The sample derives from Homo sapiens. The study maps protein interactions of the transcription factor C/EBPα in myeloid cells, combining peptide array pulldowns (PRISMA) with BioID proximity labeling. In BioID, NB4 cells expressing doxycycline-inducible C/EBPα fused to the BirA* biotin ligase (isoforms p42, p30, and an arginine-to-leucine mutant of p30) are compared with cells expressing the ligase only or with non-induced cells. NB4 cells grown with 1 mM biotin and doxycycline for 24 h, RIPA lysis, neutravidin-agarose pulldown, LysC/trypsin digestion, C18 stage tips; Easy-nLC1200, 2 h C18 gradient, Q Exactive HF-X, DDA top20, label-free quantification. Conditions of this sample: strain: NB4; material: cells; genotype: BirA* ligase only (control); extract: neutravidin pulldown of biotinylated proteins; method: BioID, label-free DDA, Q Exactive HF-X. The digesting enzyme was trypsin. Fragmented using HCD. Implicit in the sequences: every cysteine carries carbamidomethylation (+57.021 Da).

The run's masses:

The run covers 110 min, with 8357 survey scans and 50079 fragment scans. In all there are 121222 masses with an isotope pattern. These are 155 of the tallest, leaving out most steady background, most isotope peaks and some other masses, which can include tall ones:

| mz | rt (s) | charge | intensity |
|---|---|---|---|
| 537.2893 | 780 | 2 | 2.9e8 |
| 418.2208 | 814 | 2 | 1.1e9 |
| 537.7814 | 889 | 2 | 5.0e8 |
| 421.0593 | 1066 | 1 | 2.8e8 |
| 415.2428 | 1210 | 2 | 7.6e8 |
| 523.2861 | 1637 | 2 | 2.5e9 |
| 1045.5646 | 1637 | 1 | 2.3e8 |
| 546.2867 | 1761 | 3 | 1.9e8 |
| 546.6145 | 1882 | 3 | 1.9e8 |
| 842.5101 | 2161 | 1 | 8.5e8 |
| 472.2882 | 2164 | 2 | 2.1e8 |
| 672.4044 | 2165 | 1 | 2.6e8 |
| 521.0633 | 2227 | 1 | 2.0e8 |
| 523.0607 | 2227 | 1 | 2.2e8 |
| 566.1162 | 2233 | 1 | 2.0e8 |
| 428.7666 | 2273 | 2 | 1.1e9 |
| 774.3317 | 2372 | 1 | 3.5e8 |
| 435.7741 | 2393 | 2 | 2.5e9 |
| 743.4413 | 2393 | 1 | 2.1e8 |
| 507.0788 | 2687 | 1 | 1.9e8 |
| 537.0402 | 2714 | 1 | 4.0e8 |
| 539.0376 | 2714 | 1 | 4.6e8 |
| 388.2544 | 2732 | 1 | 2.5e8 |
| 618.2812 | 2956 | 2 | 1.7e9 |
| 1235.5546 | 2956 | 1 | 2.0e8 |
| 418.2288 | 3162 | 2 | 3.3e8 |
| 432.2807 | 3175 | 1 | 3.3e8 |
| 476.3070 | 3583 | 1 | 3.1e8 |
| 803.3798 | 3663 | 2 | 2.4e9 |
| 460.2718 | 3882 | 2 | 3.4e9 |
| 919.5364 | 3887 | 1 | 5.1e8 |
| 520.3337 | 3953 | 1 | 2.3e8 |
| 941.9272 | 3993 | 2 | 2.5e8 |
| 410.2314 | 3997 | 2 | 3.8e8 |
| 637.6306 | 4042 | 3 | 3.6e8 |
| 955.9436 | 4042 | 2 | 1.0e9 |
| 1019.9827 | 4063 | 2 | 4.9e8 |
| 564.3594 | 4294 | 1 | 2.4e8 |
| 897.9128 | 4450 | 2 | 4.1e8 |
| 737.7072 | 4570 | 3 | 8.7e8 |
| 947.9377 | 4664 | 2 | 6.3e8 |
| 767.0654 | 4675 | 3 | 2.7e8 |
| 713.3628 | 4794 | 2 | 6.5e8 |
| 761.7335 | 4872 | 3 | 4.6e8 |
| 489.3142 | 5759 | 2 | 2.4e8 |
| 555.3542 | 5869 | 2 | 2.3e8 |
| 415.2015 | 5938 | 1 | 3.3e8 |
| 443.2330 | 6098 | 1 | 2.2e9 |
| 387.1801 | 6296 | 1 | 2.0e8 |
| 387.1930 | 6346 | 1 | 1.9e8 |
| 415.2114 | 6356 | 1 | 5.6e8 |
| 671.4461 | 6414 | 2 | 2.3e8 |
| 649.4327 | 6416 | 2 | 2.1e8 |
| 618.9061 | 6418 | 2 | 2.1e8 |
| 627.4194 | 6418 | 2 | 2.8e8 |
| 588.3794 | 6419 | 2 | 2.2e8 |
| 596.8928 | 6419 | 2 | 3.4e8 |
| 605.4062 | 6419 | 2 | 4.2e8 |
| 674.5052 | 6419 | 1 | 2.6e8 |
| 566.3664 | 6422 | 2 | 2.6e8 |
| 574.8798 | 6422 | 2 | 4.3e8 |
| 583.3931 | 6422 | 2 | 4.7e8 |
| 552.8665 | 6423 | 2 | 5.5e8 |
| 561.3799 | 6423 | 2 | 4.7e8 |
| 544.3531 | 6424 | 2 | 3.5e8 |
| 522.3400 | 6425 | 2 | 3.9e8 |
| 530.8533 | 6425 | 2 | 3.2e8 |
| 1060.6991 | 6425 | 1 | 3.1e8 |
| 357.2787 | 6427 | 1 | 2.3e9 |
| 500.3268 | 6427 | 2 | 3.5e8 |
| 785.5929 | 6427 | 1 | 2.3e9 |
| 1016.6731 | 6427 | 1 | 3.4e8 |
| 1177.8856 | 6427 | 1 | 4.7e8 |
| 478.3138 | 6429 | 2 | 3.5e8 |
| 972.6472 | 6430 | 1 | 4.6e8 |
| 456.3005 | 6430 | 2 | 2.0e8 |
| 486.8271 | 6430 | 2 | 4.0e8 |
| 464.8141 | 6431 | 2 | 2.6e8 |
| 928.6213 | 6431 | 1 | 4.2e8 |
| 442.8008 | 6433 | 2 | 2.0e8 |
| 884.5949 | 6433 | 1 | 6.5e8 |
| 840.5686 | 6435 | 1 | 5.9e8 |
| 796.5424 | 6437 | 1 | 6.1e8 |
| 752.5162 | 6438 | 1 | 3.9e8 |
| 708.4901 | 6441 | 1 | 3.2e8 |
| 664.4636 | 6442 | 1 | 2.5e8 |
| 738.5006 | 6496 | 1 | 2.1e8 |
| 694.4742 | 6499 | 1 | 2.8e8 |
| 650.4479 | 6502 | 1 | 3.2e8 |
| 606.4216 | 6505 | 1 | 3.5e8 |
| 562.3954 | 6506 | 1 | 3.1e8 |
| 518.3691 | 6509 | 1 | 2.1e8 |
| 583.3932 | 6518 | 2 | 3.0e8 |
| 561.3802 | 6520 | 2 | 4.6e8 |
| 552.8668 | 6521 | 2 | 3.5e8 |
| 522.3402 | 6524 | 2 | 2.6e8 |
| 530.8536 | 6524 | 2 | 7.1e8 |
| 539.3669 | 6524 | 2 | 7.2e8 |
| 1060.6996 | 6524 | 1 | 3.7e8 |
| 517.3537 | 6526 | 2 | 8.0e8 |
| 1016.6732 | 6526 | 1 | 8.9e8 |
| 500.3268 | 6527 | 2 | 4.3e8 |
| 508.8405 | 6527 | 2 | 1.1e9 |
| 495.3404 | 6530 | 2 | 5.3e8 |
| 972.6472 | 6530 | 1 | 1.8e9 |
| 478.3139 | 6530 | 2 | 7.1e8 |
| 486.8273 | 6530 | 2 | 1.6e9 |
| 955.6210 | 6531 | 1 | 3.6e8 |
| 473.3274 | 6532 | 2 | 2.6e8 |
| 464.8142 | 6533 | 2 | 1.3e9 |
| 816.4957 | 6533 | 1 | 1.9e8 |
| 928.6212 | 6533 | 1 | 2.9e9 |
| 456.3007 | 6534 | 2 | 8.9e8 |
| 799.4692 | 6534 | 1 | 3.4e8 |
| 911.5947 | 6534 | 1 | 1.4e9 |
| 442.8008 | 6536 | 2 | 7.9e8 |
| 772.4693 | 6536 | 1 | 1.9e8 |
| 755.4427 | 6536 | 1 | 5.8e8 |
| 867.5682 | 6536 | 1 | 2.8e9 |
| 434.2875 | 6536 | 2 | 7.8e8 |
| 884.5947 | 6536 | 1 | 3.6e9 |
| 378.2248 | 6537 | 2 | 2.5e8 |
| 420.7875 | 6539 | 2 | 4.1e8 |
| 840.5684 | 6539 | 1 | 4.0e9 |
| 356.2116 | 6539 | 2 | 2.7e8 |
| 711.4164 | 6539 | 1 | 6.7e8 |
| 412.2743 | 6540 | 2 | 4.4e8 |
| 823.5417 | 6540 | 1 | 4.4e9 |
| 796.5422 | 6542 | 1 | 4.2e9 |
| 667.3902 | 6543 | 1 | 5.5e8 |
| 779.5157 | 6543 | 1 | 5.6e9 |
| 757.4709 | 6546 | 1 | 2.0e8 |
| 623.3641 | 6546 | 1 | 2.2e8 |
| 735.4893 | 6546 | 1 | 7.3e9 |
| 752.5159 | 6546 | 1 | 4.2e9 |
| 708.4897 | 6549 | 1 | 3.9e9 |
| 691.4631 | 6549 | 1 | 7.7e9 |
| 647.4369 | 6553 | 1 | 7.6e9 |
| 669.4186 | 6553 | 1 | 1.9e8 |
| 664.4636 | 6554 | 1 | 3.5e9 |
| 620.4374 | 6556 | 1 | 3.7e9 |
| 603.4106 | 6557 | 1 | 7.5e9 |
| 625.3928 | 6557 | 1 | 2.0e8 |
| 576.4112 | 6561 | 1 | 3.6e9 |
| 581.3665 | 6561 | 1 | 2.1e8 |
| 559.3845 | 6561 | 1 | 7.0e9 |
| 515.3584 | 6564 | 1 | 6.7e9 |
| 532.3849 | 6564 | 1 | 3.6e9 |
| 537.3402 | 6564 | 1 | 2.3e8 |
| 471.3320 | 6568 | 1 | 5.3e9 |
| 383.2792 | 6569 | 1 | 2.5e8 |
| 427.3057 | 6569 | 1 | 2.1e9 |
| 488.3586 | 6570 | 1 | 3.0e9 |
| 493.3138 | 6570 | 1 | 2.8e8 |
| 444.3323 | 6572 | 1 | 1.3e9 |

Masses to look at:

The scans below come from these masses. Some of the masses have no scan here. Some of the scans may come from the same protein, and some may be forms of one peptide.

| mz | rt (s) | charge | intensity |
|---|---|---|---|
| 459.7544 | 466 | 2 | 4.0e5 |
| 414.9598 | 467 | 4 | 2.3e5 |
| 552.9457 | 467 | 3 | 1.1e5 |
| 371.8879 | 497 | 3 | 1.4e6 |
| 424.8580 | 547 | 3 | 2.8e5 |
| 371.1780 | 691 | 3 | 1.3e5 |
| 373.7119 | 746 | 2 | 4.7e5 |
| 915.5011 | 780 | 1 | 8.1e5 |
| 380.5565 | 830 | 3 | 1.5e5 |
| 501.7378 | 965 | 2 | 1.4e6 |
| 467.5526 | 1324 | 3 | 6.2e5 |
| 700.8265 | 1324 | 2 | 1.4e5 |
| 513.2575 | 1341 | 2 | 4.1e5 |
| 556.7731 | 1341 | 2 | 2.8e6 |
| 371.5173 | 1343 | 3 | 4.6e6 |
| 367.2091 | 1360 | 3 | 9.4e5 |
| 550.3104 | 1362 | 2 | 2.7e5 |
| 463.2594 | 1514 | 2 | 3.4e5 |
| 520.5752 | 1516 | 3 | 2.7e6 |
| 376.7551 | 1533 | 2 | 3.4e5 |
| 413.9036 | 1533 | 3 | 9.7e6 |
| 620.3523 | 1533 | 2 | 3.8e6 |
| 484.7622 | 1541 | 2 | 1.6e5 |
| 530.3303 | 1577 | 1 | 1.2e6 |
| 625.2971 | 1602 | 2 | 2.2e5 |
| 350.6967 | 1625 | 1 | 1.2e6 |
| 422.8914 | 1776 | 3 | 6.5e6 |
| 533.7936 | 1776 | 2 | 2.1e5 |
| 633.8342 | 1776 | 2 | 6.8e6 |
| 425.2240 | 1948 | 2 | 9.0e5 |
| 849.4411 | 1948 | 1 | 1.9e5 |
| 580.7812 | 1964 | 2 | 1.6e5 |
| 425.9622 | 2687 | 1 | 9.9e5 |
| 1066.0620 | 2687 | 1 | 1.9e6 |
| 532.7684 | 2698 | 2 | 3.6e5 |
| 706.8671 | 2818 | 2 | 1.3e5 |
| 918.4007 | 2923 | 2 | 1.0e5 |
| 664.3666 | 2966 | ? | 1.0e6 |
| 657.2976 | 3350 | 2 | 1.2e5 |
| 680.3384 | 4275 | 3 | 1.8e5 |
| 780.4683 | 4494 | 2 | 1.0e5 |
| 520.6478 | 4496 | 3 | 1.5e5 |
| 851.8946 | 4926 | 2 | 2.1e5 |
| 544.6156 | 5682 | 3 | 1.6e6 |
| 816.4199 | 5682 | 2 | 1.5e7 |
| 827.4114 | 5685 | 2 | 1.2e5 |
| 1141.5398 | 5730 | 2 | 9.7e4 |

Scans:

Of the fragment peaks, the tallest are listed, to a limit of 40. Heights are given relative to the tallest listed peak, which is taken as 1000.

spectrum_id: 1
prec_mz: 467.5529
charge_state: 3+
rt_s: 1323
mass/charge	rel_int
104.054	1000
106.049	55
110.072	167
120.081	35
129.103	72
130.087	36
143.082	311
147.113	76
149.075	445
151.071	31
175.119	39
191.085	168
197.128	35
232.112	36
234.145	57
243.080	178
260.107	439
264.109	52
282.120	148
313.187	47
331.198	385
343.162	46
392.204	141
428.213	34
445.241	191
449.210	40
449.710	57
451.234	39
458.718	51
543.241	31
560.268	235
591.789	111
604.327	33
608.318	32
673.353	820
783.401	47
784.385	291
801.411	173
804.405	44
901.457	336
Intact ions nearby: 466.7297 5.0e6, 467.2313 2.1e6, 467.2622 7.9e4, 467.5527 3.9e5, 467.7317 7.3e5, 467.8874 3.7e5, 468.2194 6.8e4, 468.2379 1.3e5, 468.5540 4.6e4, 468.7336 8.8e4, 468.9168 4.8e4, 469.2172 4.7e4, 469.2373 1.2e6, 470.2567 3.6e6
Matches:
1. SMSGHPEAAQMVR 0.90
Fragment ions: 175.119 = y1, 604.327 = y5, 804.405 = y7, 901.457 = y8, 451.234 = y8^2+, 591.789 = y11^2+, 191.085 = a2, 264.109 = internal SGH-H2O, 282.120 = internal SGH, 104.054 = imm M, 110.072 = imm H
Likely interfering peptide: MQLDNPSK [z=2] - 147.113 = y1, 234.145 = y2, 260.107 = b2, 331.198 = y3, 445.241 = y4, 560.268 = y5, 673.353 = y6, 801.411 = y7

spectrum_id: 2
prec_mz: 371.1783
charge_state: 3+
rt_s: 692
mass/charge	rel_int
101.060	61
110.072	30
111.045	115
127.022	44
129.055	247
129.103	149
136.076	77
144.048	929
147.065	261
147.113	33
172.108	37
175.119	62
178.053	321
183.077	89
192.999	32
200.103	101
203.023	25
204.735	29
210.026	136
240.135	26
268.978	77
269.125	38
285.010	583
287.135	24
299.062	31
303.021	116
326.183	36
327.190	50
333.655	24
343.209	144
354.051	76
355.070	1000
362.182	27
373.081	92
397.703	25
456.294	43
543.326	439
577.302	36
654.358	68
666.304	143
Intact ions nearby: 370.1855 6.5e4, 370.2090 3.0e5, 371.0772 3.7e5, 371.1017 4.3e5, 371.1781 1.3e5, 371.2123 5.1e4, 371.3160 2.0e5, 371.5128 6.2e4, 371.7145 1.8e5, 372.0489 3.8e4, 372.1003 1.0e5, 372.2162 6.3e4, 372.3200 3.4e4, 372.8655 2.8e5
Matches:
1. TSEKPFSCR 0.90
Fragment ions: 175.119 = y1, 666.304 = y5, 333.655 = y5^2+, 397.703 = y6^2+

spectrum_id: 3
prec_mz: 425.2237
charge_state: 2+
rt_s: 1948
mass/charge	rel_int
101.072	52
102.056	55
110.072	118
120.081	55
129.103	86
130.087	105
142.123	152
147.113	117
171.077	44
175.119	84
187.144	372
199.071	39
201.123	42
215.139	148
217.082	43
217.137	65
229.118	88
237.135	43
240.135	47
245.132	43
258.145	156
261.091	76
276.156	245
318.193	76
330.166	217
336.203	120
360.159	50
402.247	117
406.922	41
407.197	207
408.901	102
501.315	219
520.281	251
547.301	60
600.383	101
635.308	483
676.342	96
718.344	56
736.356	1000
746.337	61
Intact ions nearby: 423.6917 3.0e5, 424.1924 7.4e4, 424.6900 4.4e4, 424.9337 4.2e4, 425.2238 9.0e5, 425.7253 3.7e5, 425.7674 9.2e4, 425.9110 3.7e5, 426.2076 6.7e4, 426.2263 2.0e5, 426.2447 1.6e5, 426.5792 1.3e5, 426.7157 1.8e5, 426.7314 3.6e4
Matches:
1. ITDLMEK 0.99
Fragment ions: 147.113 = y1, 276.156 = y2, 407.197 = y3, 520.281 = y4, 635.308 = y5, 736.356 = y6, 215.139 = b2, 330.166 = b3, 129.103 = y1-H2O, 130.087 = y1-NH3, 258.145 = y2-H2O, 718.344 = y6-H2O, 187.144 = a2, 199.071 = internal TD-H2O, 201.123 = internal DL-CO, 217.082 = internal TD, 217.137 = internal LM-CO, 229.118 = internal DL, 245.132 = internal LM, 261.091 = internal ME, 360.159 = internal DLM, 102.056 = imm E

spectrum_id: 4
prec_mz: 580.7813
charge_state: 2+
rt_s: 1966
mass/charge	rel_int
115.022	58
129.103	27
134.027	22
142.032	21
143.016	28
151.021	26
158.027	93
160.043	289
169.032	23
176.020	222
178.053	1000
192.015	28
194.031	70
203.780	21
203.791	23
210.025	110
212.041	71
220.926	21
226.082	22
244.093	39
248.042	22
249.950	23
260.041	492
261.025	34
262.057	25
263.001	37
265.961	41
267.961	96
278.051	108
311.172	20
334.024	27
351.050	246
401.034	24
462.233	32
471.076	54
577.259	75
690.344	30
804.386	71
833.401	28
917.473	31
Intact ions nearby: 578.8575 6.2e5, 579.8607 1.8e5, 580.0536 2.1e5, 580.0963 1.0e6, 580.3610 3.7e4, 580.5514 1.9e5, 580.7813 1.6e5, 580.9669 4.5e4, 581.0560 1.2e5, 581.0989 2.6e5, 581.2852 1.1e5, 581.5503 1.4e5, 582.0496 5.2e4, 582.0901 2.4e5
Matches:
1. ENINIDEASR 0.90
Fragment ions: 462.233 = y4, 577.259 = y5, 690.344 = y6, 804.386 = y7, 917.473 = y8, 244.093 = b2, 226.082 = b2-H2O

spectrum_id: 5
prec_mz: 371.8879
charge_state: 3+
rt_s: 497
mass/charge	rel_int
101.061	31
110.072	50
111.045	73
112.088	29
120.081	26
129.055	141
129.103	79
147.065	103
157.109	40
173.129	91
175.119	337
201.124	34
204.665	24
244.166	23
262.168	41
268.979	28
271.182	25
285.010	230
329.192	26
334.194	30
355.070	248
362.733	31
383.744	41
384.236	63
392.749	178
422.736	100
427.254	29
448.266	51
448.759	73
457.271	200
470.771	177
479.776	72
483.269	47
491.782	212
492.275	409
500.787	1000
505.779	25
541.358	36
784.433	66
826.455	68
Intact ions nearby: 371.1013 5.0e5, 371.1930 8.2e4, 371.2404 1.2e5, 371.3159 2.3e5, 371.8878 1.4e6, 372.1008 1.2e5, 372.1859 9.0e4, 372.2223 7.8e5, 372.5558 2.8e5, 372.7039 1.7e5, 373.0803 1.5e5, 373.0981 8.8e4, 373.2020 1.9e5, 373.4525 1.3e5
Matches: none found

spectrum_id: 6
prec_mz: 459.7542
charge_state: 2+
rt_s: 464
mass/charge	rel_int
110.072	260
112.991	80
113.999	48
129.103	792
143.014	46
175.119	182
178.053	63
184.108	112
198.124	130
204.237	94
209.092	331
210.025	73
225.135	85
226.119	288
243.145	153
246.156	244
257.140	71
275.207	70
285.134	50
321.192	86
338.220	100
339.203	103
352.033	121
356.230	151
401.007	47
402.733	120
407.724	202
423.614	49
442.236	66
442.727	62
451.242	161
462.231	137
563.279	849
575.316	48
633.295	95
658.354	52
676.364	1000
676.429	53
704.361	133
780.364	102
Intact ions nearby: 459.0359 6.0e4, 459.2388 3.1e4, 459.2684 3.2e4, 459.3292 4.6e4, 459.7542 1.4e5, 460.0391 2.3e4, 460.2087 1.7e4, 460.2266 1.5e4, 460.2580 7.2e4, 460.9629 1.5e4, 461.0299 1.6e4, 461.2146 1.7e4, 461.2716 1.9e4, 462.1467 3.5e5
Matches:
1. NKLTSEAR 0.99
Fragment ions: 175.119 = y1, 246.156 = y2, 462.231 = y4, 563.279 = y5, 676.364 = y6, 402.733 = y7^2+, 243.145 = b2, 356.230 = b3, 658.354 = y6-H2O, 225.135 = b2-H2O, 226.119 = b2-NH3, 338.220 = b3-H2O, 339.203 = b3-NH3, 451.242 = parent-NH3^2+

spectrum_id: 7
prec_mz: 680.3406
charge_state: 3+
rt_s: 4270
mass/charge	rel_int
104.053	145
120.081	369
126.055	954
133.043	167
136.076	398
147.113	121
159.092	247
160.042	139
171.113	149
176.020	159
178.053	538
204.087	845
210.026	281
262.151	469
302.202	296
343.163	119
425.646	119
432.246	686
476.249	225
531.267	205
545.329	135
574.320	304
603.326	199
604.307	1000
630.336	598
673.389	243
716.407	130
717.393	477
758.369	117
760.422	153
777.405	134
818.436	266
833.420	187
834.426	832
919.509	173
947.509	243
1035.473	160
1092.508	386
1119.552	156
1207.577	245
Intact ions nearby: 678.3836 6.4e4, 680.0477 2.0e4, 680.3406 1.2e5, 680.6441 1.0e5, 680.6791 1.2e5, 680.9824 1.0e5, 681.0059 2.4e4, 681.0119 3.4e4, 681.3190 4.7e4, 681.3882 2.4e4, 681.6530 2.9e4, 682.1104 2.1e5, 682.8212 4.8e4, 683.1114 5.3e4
Matches:
1. RYPNVFGIGDCTNLPTSK 0.99
Fragment ions: 147.113 = y1, 432.246 = y4, 545.329 = y5, 760.422 = y7, 1035.473 = y9, 1092.508 = y10, 531.267 = b4, 630.336 = b5, 777.405 = b6, 834.426 = b7, 947.509 = b8, 1119.552 = b10, 159.092 = y3-H2O^2+, 343.163 = internal GIGD, 120.081 = imm F, 133.043 = imm C(cam), 136.076 = imm Y
Likely interfering peptide: AYCHILLGNYCVAVADAK [z=3] - 574.320 = y6, 673.389 = y7, 758.369 = b6, 833.420 = y8

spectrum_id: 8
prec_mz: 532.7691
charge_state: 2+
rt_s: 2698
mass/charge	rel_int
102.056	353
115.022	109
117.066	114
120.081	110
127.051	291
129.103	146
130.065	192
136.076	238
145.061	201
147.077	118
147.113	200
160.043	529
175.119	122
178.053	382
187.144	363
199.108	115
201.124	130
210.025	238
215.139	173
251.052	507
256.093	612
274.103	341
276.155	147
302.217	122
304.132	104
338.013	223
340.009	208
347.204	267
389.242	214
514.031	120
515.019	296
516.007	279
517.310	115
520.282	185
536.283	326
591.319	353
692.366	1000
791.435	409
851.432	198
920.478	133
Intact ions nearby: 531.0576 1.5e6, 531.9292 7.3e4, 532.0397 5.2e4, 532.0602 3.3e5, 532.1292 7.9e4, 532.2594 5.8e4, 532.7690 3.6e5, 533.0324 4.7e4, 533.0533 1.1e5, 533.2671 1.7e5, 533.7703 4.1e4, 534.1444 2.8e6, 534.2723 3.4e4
Matches:
1. GSEVTAMLEK 0.99
Fragment ions: 147.113 = y1, 276.155 = y2, 389.242 = y3, 520.282 = y4, 591.319 = y5, 692.366 = y6, 791.435 = y7, 920.478 = y8, 145.061 = b2, 274.103 = b3, 129.103 = y1-H2O, 127.051 = b2-H2O, 256.093 = b3-H2O, 117.066 = a2, 201.124 = internal VT, 304.132 = internal TAM, 102.056 = imm E

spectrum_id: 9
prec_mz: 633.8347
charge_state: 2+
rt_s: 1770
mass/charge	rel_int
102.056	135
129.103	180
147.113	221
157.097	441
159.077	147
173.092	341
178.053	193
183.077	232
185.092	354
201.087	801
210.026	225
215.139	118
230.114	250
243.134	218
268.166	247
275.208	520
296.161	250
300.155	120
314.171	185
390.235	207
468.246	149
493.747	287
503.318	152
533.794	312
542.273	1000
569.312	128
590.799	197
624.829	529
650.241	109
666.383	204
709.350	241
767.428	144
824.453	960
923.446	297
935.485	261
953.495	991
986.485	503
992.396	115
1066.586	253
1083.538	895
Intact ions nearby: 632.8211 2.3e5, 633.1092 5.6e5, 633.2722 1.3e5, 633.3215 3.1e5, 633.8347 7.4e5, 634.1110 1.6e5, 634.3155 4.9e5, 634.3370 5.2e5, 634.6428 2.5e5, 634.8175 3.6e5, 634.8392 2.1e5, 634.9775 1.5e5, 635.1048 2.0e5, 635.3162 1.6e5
Matches:
1. EAIEGTYIDKK 0.99
Fragment ions: 147.113 = y1, 275.208 = y2, 390.235 = y3, 503.318 = y4, 666.383 = y5, 767.428 = y6, 824.453 = y7, 953.495 = y8, 1066.586 = y9, 533.794 = y9^2+, 569.312 = y10^2+, 201.087 = b2, 314.171 = b3, 129.103 = y1-H2O, 935.485 = y8-H2O, 468.246 = y8-H2O^2+, 183.077 = b2-H2O, 296.161 = b3-H2O, 102.056 = a1, 173.092 = a2, 624.829 = parent-H2O^2+, 159.077 = internal GT, 215.139 = internal IE-CO, 243.134 = internal IE, 300.155 = internal IEG

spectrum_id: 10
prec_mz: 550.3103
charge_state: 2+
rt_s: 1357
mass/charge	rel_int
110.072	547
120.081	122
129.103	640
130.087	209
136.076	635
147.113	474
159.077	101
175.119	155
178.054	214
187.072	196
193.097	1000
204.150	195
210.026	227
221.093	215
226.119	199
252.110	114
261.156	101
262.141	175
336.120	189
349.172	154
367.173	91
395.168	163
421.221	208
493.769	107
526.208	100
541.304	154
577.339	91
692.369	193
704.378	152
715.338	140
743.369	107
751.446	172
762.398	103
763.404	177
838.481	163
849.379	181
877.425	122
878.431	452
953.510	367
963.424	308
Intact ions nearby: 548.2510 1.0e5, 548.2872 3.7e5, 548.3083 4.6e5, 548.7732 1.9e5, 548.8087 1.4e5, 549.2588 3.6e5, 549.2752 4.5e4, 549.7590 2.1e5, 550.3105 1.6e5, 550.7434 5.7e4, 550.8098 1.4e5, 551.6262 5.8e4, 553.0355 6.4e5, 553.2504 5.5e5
Matches:
1. LPRPSSLSDK 0.90
Fragment ions: 147.113 = y1, 262.141 = y2, 349.172 = y3, 493.769 = y9^2+, 751.446 = b7, 838.481 = b8, 953.510 = b9, 129.103 = y1-H2O, 130.087 = y1-NH3, 541.304 = parent-H2O^2+

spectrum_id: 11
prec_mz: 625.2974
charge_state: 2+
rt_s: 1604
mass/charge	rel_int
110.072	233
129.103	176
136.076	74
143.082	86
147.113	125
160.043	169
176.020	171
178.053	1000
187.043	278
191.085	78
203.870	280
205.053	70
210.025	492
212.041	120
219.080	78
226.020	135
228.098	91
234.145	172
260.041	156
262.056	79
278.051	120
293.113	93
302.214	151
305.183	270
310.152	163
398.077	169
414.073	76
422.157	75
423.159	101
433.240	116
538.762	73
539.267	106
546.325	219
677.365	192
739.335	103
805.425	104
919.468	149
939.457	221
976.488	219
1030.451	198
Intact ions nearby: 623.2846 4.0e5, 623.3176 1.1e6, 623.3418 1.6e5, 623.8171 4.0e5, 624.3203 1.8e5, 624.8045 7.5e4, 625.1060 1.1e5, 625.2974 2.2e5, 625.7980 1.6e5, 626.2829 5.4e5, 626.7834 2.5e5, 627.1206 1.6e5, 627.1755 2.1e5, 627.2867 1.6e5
Matches:
1. DGTGNQMLQASK 0.99
Fragment ions: 147.113 = y1, 234.145 = y2, 305.183 = y3, 433.240 = y4, 546.325 = y5, 677.365 = y6, 805.425 = y7, 919.468 = y8, 976.488 = y9, 539.267 = y10^2+, 129.103 = y1-H2O

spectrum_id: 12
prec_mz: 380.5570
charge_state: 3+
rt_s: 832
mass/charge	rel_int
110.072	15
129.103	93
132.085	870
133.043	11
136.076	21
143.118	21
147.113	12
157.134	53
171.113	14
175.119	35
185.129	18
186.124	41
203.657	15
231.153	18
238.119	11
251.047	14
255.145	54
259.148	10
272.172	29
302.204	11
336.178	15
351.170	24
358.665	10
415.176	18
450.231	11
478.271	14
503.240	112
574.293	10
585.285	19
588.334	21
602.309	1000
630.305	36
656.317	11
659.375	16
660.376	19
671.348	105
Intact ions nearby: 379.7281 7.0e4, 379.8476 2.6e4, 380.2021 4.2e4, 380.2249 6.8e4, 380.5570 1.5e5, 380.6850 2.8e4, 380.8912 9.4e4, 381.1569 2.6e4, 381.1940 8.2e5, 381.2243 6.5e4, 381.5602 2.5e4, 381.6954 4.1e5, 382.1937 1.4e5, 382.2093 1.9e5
Matches:
1. ALVGKPAEQAR 0.90
Fragment ions: 175.119 = y1, 574.293 = y5, 671.348 = y6, 336.178 = y6^2+, 478.271 = y9^2+, 185.129 = b2, 157.134 = a2

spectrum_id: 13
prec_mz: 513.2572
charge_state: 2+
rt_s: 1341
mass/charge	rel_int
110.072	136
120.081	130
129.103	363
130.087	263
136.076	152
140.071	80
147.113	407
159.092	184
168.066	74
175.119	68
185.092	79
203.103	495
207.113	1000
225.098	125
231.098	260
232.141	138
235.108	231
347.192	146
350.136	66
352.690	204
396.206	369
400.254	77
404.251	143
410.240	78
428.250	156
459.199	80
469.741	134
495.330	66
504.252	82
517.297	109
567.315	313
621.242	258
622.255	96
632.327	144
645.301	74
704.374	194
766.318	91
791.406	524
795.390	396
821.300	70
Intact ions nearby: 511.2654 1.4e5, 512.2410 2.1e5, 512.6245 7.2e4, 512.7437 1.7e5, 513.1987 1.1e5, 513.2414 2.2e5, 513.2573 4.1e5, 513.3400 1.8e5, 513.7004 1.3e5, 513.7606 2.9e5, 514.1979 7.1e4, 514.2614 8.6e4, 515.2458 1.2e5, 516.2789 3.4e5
Matches:
1. SFSHYSGLK 0.99
Fragment ions: 147.113 = y1, 404.251 = y4, 567.315 = y5, 704.374 = y6, 352.690 = y6^2+, 791.406 = y7, 396.206 = y7^2+, 469.741 = y8^2+, 235.108 = b2, 459.199 = b4, 766.318 = b7, 129.103 = y1-H2O, 130.087 = y1-NH3, 207.113 = a2, 504.252 = parent-H2O^2+, 225.098 = internal SH, 110.072 = imm H, 120.081 = imm F, 136.076 = imm Y

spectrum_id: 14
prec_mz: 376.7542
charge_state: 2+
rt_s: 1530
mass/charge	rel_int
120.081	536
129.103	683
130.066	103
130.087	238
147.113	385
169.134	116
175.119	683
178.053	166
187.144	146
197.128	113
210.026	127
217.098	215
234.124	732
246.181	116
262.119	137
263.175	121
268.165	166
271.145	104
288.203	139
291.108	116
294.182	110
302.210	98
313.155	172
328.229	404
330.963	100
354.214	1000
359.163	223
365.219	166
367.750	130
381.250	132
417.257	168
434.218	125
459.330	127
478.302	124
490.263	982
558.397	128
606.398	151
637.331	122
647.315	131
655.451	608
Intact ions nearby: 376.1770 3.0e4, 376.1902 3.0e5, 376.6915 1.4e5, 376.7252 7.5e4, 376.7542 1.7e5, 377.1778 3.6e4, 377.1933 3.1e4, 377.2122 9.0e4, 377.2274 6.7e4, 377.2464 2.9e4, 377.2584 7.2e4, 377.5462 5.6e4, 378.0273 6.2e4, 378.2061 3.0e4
Matches:
1. PPVALKK 0.99
Fragment ions: 147.113 = y1, 459.330 = y4, 558.397 = y5, 655.451 = y6, 328.229 = y6^2+, 294.182 = b3, 365.219 = b4, 478.302 = b5, 606.398 = b6, 129.103 = y1-H2O, 130.087 = y1-NH3, 367.750 = parent-H2O^2+, 268.165 = internal PVA, 381.250 = internal PVAL

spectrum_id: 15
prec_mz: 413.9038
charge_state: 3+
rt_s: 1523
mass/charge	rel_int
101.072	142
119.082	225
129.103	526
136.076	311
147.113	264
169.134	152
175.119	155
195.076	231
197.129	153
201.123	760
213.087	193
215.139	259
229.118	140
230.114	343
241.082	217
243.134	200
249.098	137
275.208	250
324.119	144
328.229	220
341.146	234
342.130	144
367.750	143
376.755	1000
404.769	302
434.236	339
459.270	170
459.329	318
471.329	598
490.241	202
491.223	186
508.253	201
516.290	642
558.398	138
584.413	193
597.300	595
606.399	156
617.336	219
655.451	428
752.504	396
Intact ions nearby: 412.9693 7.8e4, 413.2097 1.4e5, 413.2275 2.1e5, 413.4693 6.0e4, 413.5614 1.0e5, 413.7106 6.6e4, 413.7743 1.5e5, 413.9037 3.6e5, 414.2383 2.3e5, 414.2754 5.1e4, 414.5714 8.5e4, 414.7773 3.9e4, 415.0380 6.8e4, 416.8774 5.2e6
Relative to scan 14, this peptide measures about 487.20 Da heavier. The two peak together, so the shorter may have broken off the longer in the ion source. The peaks in common include scan 14's y1, y4, y5, y6 and y6^2+.
Matches:
1. EETQPPVALKK 0.99
Fragment ions: 147.113 = y1, 275.208 = y2, 459.329 = y4, 558.398 = y5, 655.451 = y6, 328.229 = y6^2+, 752.504 = y7, 376.755 = y7^2+, 129.103 = y1-H2O, 241.082 = b2-H2O, 342.130 = b3-H2O, 606.399 = internal PPVALK, 101.072 = imm Q

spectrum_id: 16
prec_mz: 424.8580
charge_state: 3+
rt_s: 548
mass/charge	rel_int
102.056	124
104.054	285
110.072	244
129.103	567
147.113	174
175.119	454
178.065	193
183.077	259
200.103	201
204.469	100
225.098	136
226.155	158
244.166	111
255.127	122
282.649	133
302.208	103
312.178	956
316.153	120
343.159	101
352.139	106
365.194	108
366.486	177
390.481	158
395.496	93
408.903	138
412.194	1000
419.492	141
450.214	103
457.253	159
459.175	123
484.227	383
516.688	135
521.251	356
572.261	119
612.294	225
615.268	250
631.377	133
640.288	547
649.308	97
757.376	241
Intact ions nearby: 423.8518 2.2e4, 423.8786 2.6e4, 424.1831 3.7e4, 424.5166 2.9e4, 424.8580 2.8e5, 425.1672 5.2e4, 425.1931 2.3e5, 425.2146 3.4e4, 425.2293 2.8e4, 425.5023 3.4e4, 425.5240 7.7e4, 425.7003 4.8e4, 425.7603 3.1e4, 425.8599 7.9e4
Matches:
1. EGSRPMMGDHR 0.99
Fragment ions: 175.119 = y1, 312.178 = y2, 484.227 = y4, 615.268 = y5, 572.261 = y10^2+, 412.194 = b4-H2O, 255.127 = b5-H2O^2+, 640.288 = b6-H2O, 102.056 = a1, 104.054 = imm M, 110.072 = imm H

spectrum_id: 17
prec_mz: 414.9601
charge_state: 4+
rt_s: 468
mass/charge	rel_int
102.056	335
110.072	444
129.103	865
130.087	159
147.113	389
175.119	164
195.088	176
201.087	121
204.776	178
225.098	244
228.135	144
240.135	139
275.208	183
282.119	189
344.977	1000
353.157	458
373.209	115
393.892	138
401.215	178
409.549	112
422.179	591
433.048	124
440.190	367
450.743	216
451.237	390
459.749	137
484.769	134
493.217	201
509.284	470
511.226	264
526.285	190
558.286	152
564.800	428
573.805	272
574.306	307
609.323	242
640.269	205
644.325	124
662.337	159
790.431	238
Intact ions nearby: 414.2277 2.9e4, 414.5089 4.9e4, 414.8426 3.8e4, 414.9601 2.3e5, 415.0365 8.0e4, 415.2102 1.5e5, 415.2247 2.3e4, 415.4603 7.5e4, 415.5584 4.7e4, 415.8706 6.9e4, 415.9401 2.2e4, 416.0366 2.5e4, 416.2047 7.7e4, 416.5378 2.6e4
Matches:
1. HSGASAEVQKEEEKK 0.99
Fragment ions: 147.113 = y1, 275.208 = y2, 662.337 = y5, 790.431 = y6, 459.749 = y7^2+, 509.284 = y8^2+, 573.805 = y9^2+, 609.323 = y10^2+, 225.098 = b2, 282.119 = b3, 353.157 = b4, 440.190 = b5, 511.226 = b6, 640.269 = b7, 129.103 = y1-H2O, 130.087 = y1-NH3, 644.325 = y5-H2O, 450.743 = y7-H2O^2+, 451.237 = y7-NH3^2+, 564.800 = y9-H2O^2+, 422.179 = b5-H2O, 493.217 = b6-H2O, 201.087 = internal AE, 228.135 = internal VQ, 102.056 = imm E, 110.072 = imm H, 574.306 = y9^2+ iso1

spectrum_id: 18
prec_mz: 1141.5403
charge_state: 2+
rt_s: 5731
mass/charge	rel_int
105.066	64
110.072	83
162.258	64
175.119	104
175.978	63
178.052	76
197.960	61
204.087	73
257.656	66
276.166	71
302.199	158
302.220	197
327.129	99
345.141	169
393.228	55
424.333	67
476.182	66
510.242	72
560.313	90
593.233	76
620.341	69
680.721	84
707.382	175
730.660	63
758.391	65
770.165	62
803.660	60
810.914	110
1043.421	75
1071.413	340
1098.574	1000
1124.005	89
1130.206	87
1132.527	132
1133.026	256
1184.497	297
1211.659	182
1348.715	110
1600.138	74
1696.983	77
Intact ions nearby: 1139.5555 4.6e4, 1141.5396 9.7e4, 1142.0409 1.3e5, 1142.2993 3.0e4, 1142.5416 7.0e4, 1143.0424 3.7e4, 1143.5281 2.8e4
Matches:
1. [Acetyl]-ASSGMADSANHLPFFFGNITR 0.99
Fragment ions: 175.119 = y1, 276.166 = y2, 560.313 = y5, 707.382 = y6, 1098.574 = y9, 1211.659 = y10, 1348.715 = y11, 810.914 = y14^2+, 345.141 = b4, 476.182 = b5, 1071.413 = b11, 1184.497 = b12, 758.391 = y13-H2O^2+, 327.129 = b4-H2O, 1043.421 = a11, 1132.527 = parent-H2O^2+, 1133.026 = parent-NH3^2+, 110.072 = imm H

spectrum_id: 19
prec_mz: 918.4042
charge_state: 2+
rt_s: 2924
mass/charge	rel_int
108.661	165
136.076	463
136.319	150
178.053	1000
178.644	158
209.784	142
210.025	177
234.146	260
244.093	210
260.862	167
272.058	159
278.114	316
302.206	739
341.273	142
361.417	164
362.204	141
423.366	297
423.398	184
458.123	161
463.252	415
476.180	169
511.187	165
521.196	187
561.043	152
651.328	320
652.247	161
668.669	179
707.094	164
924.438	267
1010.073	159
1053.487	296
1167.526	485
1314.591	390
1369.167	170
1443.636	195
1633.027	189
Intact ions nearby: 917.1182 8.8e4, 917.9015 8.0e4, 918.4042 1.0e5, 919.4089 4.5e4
Matches:
1. GGYNEFNECLSTTQSK isolated at M+1 0.99
Fragment ions: 234.146 = y2, 362.204 = y3, 463.252 = y4, 651.328 = y6, 924.438 = y8, 1053.487 = y9, 1167.526 = y10, 1314.591 = y11, 1443.636 = y12, 278.114 = b3, 521.196 = b5, 244.093 = internal NE, 136.076 = imm Y

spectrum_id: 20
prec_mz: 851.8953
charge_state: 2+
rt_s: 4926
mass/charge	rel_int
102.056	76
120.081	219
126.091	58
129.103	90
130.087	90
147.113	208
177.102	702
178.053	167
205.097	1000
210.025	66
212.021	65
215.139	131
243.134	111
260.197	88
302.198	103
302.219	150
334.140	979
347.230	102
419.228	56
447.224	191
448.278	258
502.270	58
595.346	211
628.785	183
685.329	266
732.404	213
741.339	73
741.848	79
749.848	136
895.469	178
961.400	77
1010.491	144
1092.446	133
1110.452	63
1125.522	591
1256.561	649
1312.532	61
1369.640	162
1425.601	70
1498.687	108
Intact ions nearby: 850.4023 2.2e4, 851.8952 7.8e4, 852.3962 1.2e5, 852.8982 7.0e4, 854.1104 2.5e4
Matches:
1. GFELMDDYHFTSIK 0.99
Fragment ions: 147.113 = y1, 260.197 = y2, 347.230 = y3, 448.278 = y4, 595.346 = y5, 732.404 = y6, 895.469 = y7, 1010.491 = y8, 1125.522 = y9, 1256.561 = y10, 628.785 = y10^2+, 1369.640 = y11, 685.329 = y11^2+, 1498.687 = y12, 749.848 = y12^2+, 205.097 = b2, 334.140 = b3, 447.224 = b4, 129.103 = y1-H2O, 130.087 = y1-NH3, 741.339 = y12-NH3^2+, 177.102 = a2, 419.228 = a4, 215.139 = internal EL-CO, 243.134 = internal EL, 102.056 = imm E, 120.081 = imm F

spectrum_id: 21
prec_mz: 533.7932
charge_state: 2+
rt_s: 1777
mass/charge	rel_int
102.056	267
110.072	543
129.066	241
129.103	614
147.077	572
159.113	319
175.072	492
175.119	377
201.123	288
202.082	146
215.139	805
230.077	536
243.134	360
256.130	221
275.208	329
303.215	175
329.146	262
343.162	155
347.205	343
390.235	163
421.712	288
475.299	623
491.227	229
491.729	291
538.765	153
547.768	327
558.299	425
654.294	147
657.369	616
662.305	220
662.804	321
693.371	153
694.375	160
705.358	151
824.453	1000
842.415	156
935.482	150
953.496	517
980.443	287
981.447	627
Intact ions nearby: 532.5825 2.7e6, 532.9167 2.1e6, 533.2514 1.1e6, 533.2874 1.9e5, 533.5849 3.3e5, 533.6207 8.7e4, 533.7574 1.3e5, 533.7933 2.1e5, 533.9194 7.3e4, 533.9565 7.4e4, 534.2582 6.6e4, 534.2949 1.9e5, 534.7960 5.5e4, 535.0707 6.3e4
Relative to scan 9, this peptide measures about 200.08 Da lighter. The two peak together, so the shorter may have broken off the longer in the ion source. Shared peaks include that scan's y2, y3, y7 and y8.
Matches:
1. IEGTYIDKK 0.98
Fragment ions: 275.208 = y2, 390.235 = y3, 824.453 = y7, 953.496 = y8, 243.134 = b2, 129.103 = y1-H2O, 935.482 = y8-H2O, 215.139 = a2, 102.056 = imm E

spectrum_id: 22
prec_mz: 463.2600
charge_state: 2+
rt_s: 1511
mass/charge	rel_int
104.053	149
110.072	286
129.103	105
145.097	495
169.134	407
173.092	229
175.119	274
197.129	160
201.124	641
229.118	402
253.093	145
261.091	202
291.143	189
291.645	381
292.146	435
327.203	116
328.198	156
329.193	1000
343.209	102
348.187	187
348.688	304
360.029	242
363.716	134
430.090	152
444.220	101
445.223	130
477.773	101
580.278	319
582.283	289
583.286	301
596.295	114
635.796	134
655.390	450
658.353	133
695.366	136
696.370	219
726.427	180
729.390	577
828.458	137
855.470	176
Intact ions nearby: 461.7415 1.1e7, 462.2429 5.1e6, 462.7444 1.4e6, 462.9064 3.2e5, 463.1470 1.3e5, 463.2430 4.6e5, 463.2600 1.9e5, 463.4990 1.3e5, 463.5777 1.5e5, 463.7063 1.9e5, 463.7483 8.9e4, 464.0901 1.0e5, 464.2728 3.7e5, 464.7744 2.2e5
Matches:
1. PVAGSELPR 0.99
Fragment ions: 175.119 = y1, 658.353 = y6, 729.390 = y7, 828.458 = y8, 197.129 = b2, 169.134 = a2

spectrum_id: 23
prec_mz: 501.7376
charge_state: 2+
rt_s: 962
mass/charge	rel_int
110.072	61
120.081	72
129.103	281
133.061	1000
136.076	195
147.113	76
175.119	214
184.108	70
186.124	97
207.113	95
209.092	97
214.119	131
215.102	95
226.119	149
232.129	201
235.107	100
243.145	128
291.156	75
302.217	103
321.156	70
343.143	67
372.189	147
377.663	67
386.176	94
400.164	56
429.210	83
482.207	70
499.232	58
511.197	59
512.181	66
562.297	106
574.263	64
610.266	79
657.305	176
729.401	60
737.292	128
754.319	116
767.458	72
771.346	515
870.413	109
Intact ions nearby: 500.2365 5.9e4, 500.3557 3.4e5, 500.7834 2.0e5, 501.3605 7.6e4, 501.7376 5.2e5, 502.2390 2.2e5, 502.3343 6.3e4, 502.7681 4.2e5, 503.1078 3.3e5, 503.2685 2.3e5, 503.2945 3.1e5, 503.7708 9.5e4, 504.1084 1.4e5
Matches:
1. NKEGPMNVN 0.99
Fragment ions: 133.061 = y1, 232.129 = y2, 574.263 = y5, 243.145 = b2, 372.189 = b3, 429.210 = b4, 657.305 = b6, 771.346 = b7, 386.176 = b7^2+, 870.413 = b8, 214.119 = y2-H2O, 215.102 = y2-NH3, 226.119 = b2-NH3, 754.319 = b7-NH3, 377.663 = b7-NH3^2+, 343.143 = internal PMN, 400.164 = internal GPMN

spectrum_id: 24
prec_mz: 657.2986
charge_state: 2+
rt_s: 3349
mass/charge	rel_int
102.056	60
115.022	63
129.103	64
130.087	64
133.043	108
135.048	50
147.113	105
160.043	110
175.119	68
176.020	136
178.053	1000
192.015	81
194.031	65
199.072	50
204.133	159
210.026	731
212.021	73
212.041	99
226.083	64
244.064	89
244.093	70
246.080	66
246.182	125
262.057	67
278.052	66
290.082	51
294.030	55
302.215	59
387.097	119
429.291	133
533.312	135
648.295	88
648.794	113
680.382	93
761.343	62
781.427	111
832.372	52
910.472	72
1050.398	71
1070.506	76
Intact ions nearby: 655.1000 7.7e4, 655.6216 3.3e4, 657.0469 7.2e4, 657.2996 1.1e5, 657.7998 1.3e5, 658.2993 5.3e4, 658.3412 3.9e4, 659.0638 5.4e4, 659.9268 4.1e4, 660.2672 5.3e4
Matches:
1. QDCETFGMVVK 0.99
Fragment ions: 147.113 = y1, 246.182 = y2, 533.312 = y5, 680.382 = y6, 781.427 = y7, 910.472 = y8, 1070.506 = y9, 244.093 = b2, 129.103 = y1-H2O, 130.087 = y1-NH3, 226.083 = b2-H2O, 387.097 = b3-NH3, 1050.398 = b9-H2O, 648.295 = parent-H2O^2+, 102.056 = imm E, 133.043 = imm C(cam), 648.794 = parent-H2O^2+ iso1

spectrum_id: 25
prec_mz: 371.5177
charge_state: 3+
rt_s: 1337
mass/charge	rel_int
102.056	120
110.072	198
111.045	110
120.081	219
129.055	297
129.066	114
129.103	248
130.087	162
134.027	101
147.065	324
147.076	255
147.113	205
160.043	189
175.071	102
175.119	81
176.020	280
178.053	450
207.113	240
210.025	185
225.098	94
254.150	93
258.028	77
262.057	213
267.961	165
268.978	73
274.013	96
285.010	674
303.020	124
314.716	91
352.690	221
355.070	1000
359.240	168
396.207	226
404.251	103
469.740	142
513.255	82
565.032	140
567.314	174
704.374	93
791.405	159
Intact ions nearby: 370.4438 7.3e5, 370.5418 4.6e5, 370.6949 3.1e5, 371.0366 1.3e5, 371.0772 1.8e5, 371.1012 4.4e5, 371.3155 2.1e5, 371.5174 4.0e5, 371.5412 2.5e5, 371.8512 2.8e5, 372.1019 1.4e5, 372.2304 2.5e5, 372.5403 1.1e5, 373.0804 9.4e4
Compared with scan 13, the neutral mass is about 87.03 Da heavier. The peaks in common include that scan's y1, y4, y5, y6, y6^2+, y7, y7^2+ and y8^2+.
Matches:
1. SSFSHYSGLK 0.99
Fragment ions: 147.113 = y1, 404.251 = y4, 567.314 = y5, 704.374 = y6, 352.690 = y6^2+, 791.405 = y7, 396.207 = y7^2+, 469.740 = y8^2+, 513.255 = y9^2+, 175.071 = b2, 129.103 = y1-H2O, 130.087 = y1-NH3, 147.076 = a2, 110.072 = imm H, 120.081 = imm F

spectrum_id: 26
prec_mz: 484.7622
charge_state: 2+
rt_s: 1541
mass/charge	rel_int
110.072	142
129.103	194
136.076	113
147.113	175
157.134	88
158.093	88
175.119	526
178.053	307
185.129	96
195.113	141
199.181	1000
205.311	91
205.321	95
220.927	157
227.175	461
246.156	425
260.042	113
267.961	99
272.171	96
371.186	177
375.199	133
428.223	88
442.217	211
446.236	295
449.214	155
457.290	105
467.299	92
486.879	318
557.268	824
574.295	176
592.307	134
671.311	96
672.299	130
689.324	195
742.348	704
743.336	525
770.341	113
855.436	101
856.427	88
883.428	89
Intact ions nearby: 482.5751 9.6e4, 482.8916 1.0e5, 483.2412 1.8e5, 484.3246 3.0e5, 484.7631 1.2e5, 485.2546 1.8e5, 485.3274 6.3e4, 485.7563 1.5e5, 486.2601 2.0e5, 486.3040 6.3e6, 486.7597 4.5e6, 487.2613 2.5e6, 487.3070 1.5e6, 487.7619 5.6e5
Matches:
1. LLAD[Dehydrated]QAEAR 0.70
Fragment ions: 175.119 = y1, 246.156 = y2, 375.199 = y3, 446.236 = y4, 574.295 = y5, 671.311 = y6, 742.348 = y7, 855.436 = y8, 428.223 = y8^2+, 227.175 = b2, 158.093 = y1-NH3, 557.268 = y5-NH3, 199.181 = a2, 157.134 = internal LA-CO, 185.129 = internal LA

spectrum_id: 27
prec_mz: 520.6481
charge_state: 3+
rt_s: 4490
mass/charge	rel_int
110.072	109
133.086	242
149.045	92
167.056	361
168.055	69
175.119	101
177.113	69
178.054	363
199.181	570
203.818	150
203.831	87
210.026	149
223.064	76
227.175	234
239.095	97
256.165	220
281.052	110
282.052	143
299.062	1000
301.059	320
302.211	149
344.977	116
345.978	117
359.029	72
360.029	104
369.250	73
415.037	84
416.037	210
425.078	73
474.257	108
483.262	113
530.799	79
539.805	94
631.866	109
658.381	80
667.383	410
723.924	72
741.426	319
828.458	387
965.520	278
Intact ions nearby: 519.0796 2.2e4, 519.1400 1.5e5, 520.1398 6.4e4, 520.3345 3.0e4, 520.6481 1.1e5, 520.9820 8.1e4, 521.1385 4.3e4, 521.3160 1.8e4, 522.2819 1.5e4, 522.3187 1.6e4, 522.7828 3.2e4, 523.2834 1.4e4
Matches:
1. LLAALLHSPQLVER 0.99
Fragment ions: 175.119 = y1, 741.426 = y6, 828.458 = y7, 965.520 = y8, 483.262 = y8^2+, 539.805 = y9^2+, 631.866 = y11^2+, 667.383 = y12^2+, 723.924 = y13^2+, 227.175 = b2, 369.250 = b4, 474.257 = y8-H2O^2+, 530.799 = y9-H2O^2+, 658.381 = y12-H2O^2+, 199.181 = a2, 256.165 = internal LAA, 110.072 = imm H

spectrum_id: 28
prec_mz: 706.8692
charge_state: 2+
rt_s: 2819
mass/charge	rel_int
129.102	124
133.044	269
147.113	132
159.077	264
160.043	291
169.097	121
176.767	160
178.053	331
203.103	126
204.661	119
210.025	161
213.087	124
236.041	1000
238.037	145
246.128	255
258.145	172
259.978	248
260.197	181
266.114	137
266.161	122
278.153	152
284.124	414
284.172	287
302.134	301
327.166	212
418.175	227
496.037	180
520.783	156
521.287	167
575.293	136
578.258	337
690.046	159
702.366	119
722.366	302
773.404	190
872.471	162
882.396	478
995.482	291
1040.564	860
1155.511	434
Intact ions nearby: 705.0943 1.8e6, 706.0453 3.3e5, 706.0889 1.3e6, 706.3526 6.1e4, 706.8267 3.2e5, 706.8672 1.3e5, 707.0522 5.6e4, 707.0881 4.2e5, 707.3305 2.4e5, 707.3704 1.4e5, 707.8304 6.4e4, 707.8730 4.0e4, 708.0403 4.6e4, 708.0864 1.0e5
Matches:
1. ETAAPAVAETPDIK 0.99
Fragment ions: 147.113 = y1, 260.197 = y2, 702.366 = y6, 773.404 = y7, 872.471 = y8, 1040.564 = y10, 520.783 = y10^2+, 302.134 = b3, 129.102 = y1-H2O, 213.087 = b2-H2O, 284.124 = b3-H2O, 203.103 = a2, 521.287 = y10^2+ iso1

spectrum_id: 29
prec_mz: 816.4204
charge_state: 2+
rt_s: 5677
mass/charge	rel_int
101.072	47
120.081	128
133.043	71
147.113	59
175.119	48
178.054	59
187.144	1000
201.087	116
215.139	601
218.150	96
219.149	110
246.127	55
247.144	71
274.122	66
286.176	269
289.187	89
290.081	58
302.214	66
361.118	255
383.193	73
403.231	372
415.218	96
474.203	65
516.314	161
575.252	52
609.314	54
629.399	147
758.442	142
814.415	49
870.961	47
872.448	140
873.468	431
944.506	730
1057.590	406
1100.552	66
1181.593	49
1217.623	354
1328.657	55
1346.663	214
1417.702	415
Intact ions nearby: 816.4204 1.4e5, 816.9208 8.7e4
Matches:
1. TIAECLADELINAAK 0.99
Fragment ions: 147.113 = y1, 218.150 = y2, 289.187 = y3, 403.231 = y4, 516.314 = y5, 629.399 = y6, 758.442 = y7, 873.468 = y8, 944.506 = y9, 1057.590 = y10, 1217.623 = y11, 609.314 = y11^2+, 1346.663 = y12, 1417.702 = y13, 215.139 = b2, 286.176 = b3, 415.218 = b4, 575.252 = b5, 1328.657 = y12-H2O, 187.144 = a2, 201.087 = internal AE, 246.127 = internal CL-CO, 274.122 = internal CL, 290.081 = internal EC, 361.118 = internal AEC, 474.203 = internal IAEC, 133.043 = imm C(cam)

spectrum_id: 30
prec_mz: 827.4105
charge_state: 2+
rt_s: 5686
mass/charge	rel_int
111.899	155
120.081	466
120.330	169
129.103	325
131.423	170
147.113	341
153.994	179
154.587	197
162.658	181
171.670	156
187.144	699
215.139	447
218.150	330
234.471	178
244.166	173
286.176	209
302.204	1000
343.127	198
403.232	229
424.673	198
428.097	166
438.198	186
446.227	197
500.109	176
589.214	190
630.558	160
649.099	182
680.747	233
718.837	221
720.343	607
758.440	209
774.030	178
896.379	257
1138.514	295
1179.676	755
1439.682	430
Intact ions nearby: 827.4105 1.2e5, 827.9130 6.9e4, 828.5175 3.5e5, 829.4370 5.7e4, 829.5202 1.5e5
Compared with scan 29, the neutral mass is about 21.98 Da heavier. Recurring here: that scan's b2, b3, y1, y2, y4 and y7. Moved by the same mass: scan 29's y13 to 1439.682.
Matches:
1. TIAECLADELINAAK and a sodium ion in place of a proton (+21.982 Da), position not fixed by the fragments 0.90
Fragment ions: 147.113 = y1, 218.150 = y2, 403.232 = y4, 758.440 = y7, 1439.682 = y13, 720.343 = y13^2+, 215.139 = b2, 286.176 = b3, 896.379 = b8, 1138.514 = b10, 129.103 = y1-H2O, 187.144 = a2

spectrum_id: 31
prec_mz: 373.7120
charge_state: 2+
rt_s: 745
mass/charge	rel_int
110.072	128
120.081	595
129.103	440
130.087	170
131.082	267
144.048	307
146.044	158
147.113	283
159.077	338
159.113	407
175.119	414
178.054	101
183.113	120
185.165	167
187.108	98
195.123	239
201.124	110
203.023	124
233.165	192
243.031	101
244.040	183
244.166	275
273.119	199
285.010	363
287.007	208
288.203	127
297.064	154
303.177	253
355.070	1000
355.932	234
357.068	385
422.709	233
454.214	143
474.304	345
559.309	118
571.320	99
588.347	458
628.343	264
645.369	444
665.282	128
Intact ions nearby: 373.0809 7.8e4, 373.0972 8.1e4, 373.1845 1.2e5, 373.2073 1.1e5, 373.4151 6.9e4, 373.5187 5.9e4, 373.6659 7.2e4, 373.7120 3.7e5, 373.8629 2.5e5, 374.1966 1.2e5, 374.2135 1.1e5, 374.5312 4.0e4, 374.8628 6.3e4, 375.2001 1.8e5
Matches:
1. TGNVSIR 0.98
Fragment ions: 175.119 = y1, 288.203 = y2, 474.304 = y4, 588.347 = y5, 645.369 = y6, 159.077 = b2, 273.119 = b3, 571.320 = y5-NH3, 628.343 = y6-NH3, 131.082 = a2

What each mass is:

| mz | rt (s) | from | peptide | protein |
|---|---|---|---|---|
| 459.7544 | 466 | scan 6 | NKLTSEAR | MNDA |
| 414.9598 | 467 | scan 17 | HSGASAEVQKEEEKK | DNAJC7 |
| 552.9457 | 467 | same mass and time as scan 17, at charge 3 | HSGASAEVQKEEEKK | DNAJC7 |
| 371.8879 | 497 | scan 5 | unlabelled | - |
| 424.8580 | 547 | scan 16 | EGSRPMMGDHR | SAFB2 |
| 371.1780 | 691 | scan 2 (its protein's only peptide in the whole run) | TSEKPFSCR | WT1 (or a close relative) (rests on one peptide) |
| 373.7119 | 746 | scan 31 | TGNVSIR | RPS11 |
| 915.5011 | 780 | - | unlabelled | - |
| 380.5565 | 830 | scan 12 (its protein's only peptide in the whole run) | ALVGKPAEQAR | WDFY4 (rests on one peptide) |
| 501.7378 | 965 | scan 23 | NKEGPMNVN | MNDA |
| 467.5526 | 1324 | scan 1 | SMSGHPEAAQMVR | CKAP5 |
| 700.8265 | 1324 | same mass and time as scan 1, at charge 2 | SMSGHPEAAQMVR | CKAP5 |
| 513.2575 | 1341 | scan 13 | SFSHYSGLK | SERBP1 |
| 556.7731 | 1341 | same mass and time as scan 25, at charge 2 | SSFSHYSGLK | SERBP1 |
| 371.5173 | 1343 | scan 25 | SSFSHYSGLK | SERBP1 |
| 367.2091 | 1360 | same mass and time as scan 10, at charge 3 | LPRPSSLSDK | FERMT3 |
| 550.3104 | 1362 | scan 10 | LPRPSSLSDK | FERMT3 |
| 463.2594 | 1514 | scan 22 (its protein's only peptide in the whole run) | PVAGSELPR | TYMS (rests on one peptide) |
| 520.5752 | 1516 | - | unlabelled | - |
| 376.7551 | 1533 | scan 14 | PPVALKK | SERBP1 |
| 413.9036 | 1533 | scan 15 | EETQPPVALKK | SERBP1 |
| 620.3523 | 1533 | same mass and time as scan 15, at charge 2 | EETQPPVALKK | SERBP1 |
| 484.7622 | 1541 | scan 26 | LLAD[Dehydrated]QAEAR (uncertain) | RPL19, if the peptide is right |
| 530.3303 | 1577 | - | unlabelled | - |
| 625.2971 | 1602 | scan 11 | DGTGNQMLQASK | a variant or close relative of VPS13A |
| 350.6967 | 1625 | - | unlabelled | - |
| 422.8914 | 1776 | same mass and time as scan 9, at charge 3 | EAIEGTYIDKK | RPS11 |
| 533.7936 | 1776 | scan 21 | IEGTYIDKK | RPS11 |
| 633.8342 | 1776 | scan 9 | EAIEGTYIDKK | RPS11 |
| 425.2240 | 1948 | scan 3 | ITDLMEK | MNDA |
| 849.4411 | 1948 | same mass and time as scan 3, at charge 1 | ITDLMEK | MNDA |
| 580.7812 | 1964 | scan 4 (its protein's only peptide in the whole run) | ENINIDEASR | RAB38 (rests on one peptide) |
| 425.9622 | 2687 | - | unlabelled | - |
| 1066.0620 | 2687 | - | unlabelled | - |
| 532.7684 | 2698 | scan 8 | GSEVTAMLEK | SYK |
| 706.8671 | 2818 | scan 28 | ETAAPAVAETPDIK | RPS5 |
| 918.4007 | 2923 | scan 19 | GGYNEFNECLSTTQSK isolated at M+1 | ZNF141 |
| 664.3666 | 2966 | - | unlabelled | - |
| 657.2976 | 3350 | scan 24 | QDCETFGMVVK | PPHLN1 |
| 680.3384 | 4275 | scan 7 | RYPNVFGIGDCTNLPTSK | SQOR |
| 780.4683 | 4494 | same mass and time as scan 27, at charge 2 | LLAALLHSPQLVER | NCBP2AS2 |
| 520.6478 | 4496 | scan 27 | LLAALLHSPQLVER | NCBP2AS2 |
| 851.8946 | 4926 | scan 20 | GFELMDDYHFTSIK | MNDA |
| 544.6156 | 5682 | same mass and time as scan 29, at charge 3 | TIAECLADELINAAK | RPS5 |
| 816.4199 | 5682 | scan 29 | TIAECLADELINAAK | RPS5 |
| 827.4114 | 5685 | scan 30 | TIAECLADELINAAK + a sodium ion in place of a proton (+21.982 Da) (site open) | RPS5 |
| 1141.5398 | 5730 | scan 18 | [Acetyl]-ASSGMADSANHLPFFFGNITR | SYK |

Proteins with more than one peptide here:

- Scans 3, 6, 20 and 23: 4 peptides of Myeloid cell nuclear differentiation antigen (MNDA, P41218). These scans cover residues 13-26, 48-54, 120-127 and 399-407 of its 407 residues.
- Scans 8 and 18: 2 peptides of Tyrosine-protein kinase SYK (SYK, P43405). These scans cover residues 2-22 and 578-587 of its 635 residues.
- Scans 9, 21 and 31: 3 peptides of Small ribosomal subunit protein uS17 (RPS11, P62280). These scans cover residues 49-59 and 63-69 of its 158 residues.
- Scans 13, 14, 15 and 25: 4 peptides of SERPINE1 mRNA-binding protein 1 (SERBP1, Q8NC51). These scans cover residues 93-103 and 202-211 of its 408 residues.
- Scans 28, 29 and 30: 2 peptides of Small ribosomal subunit protein uS7 (RPS5, P46782). These scans cover residues 5-18 and 168-182 of its 204 residues.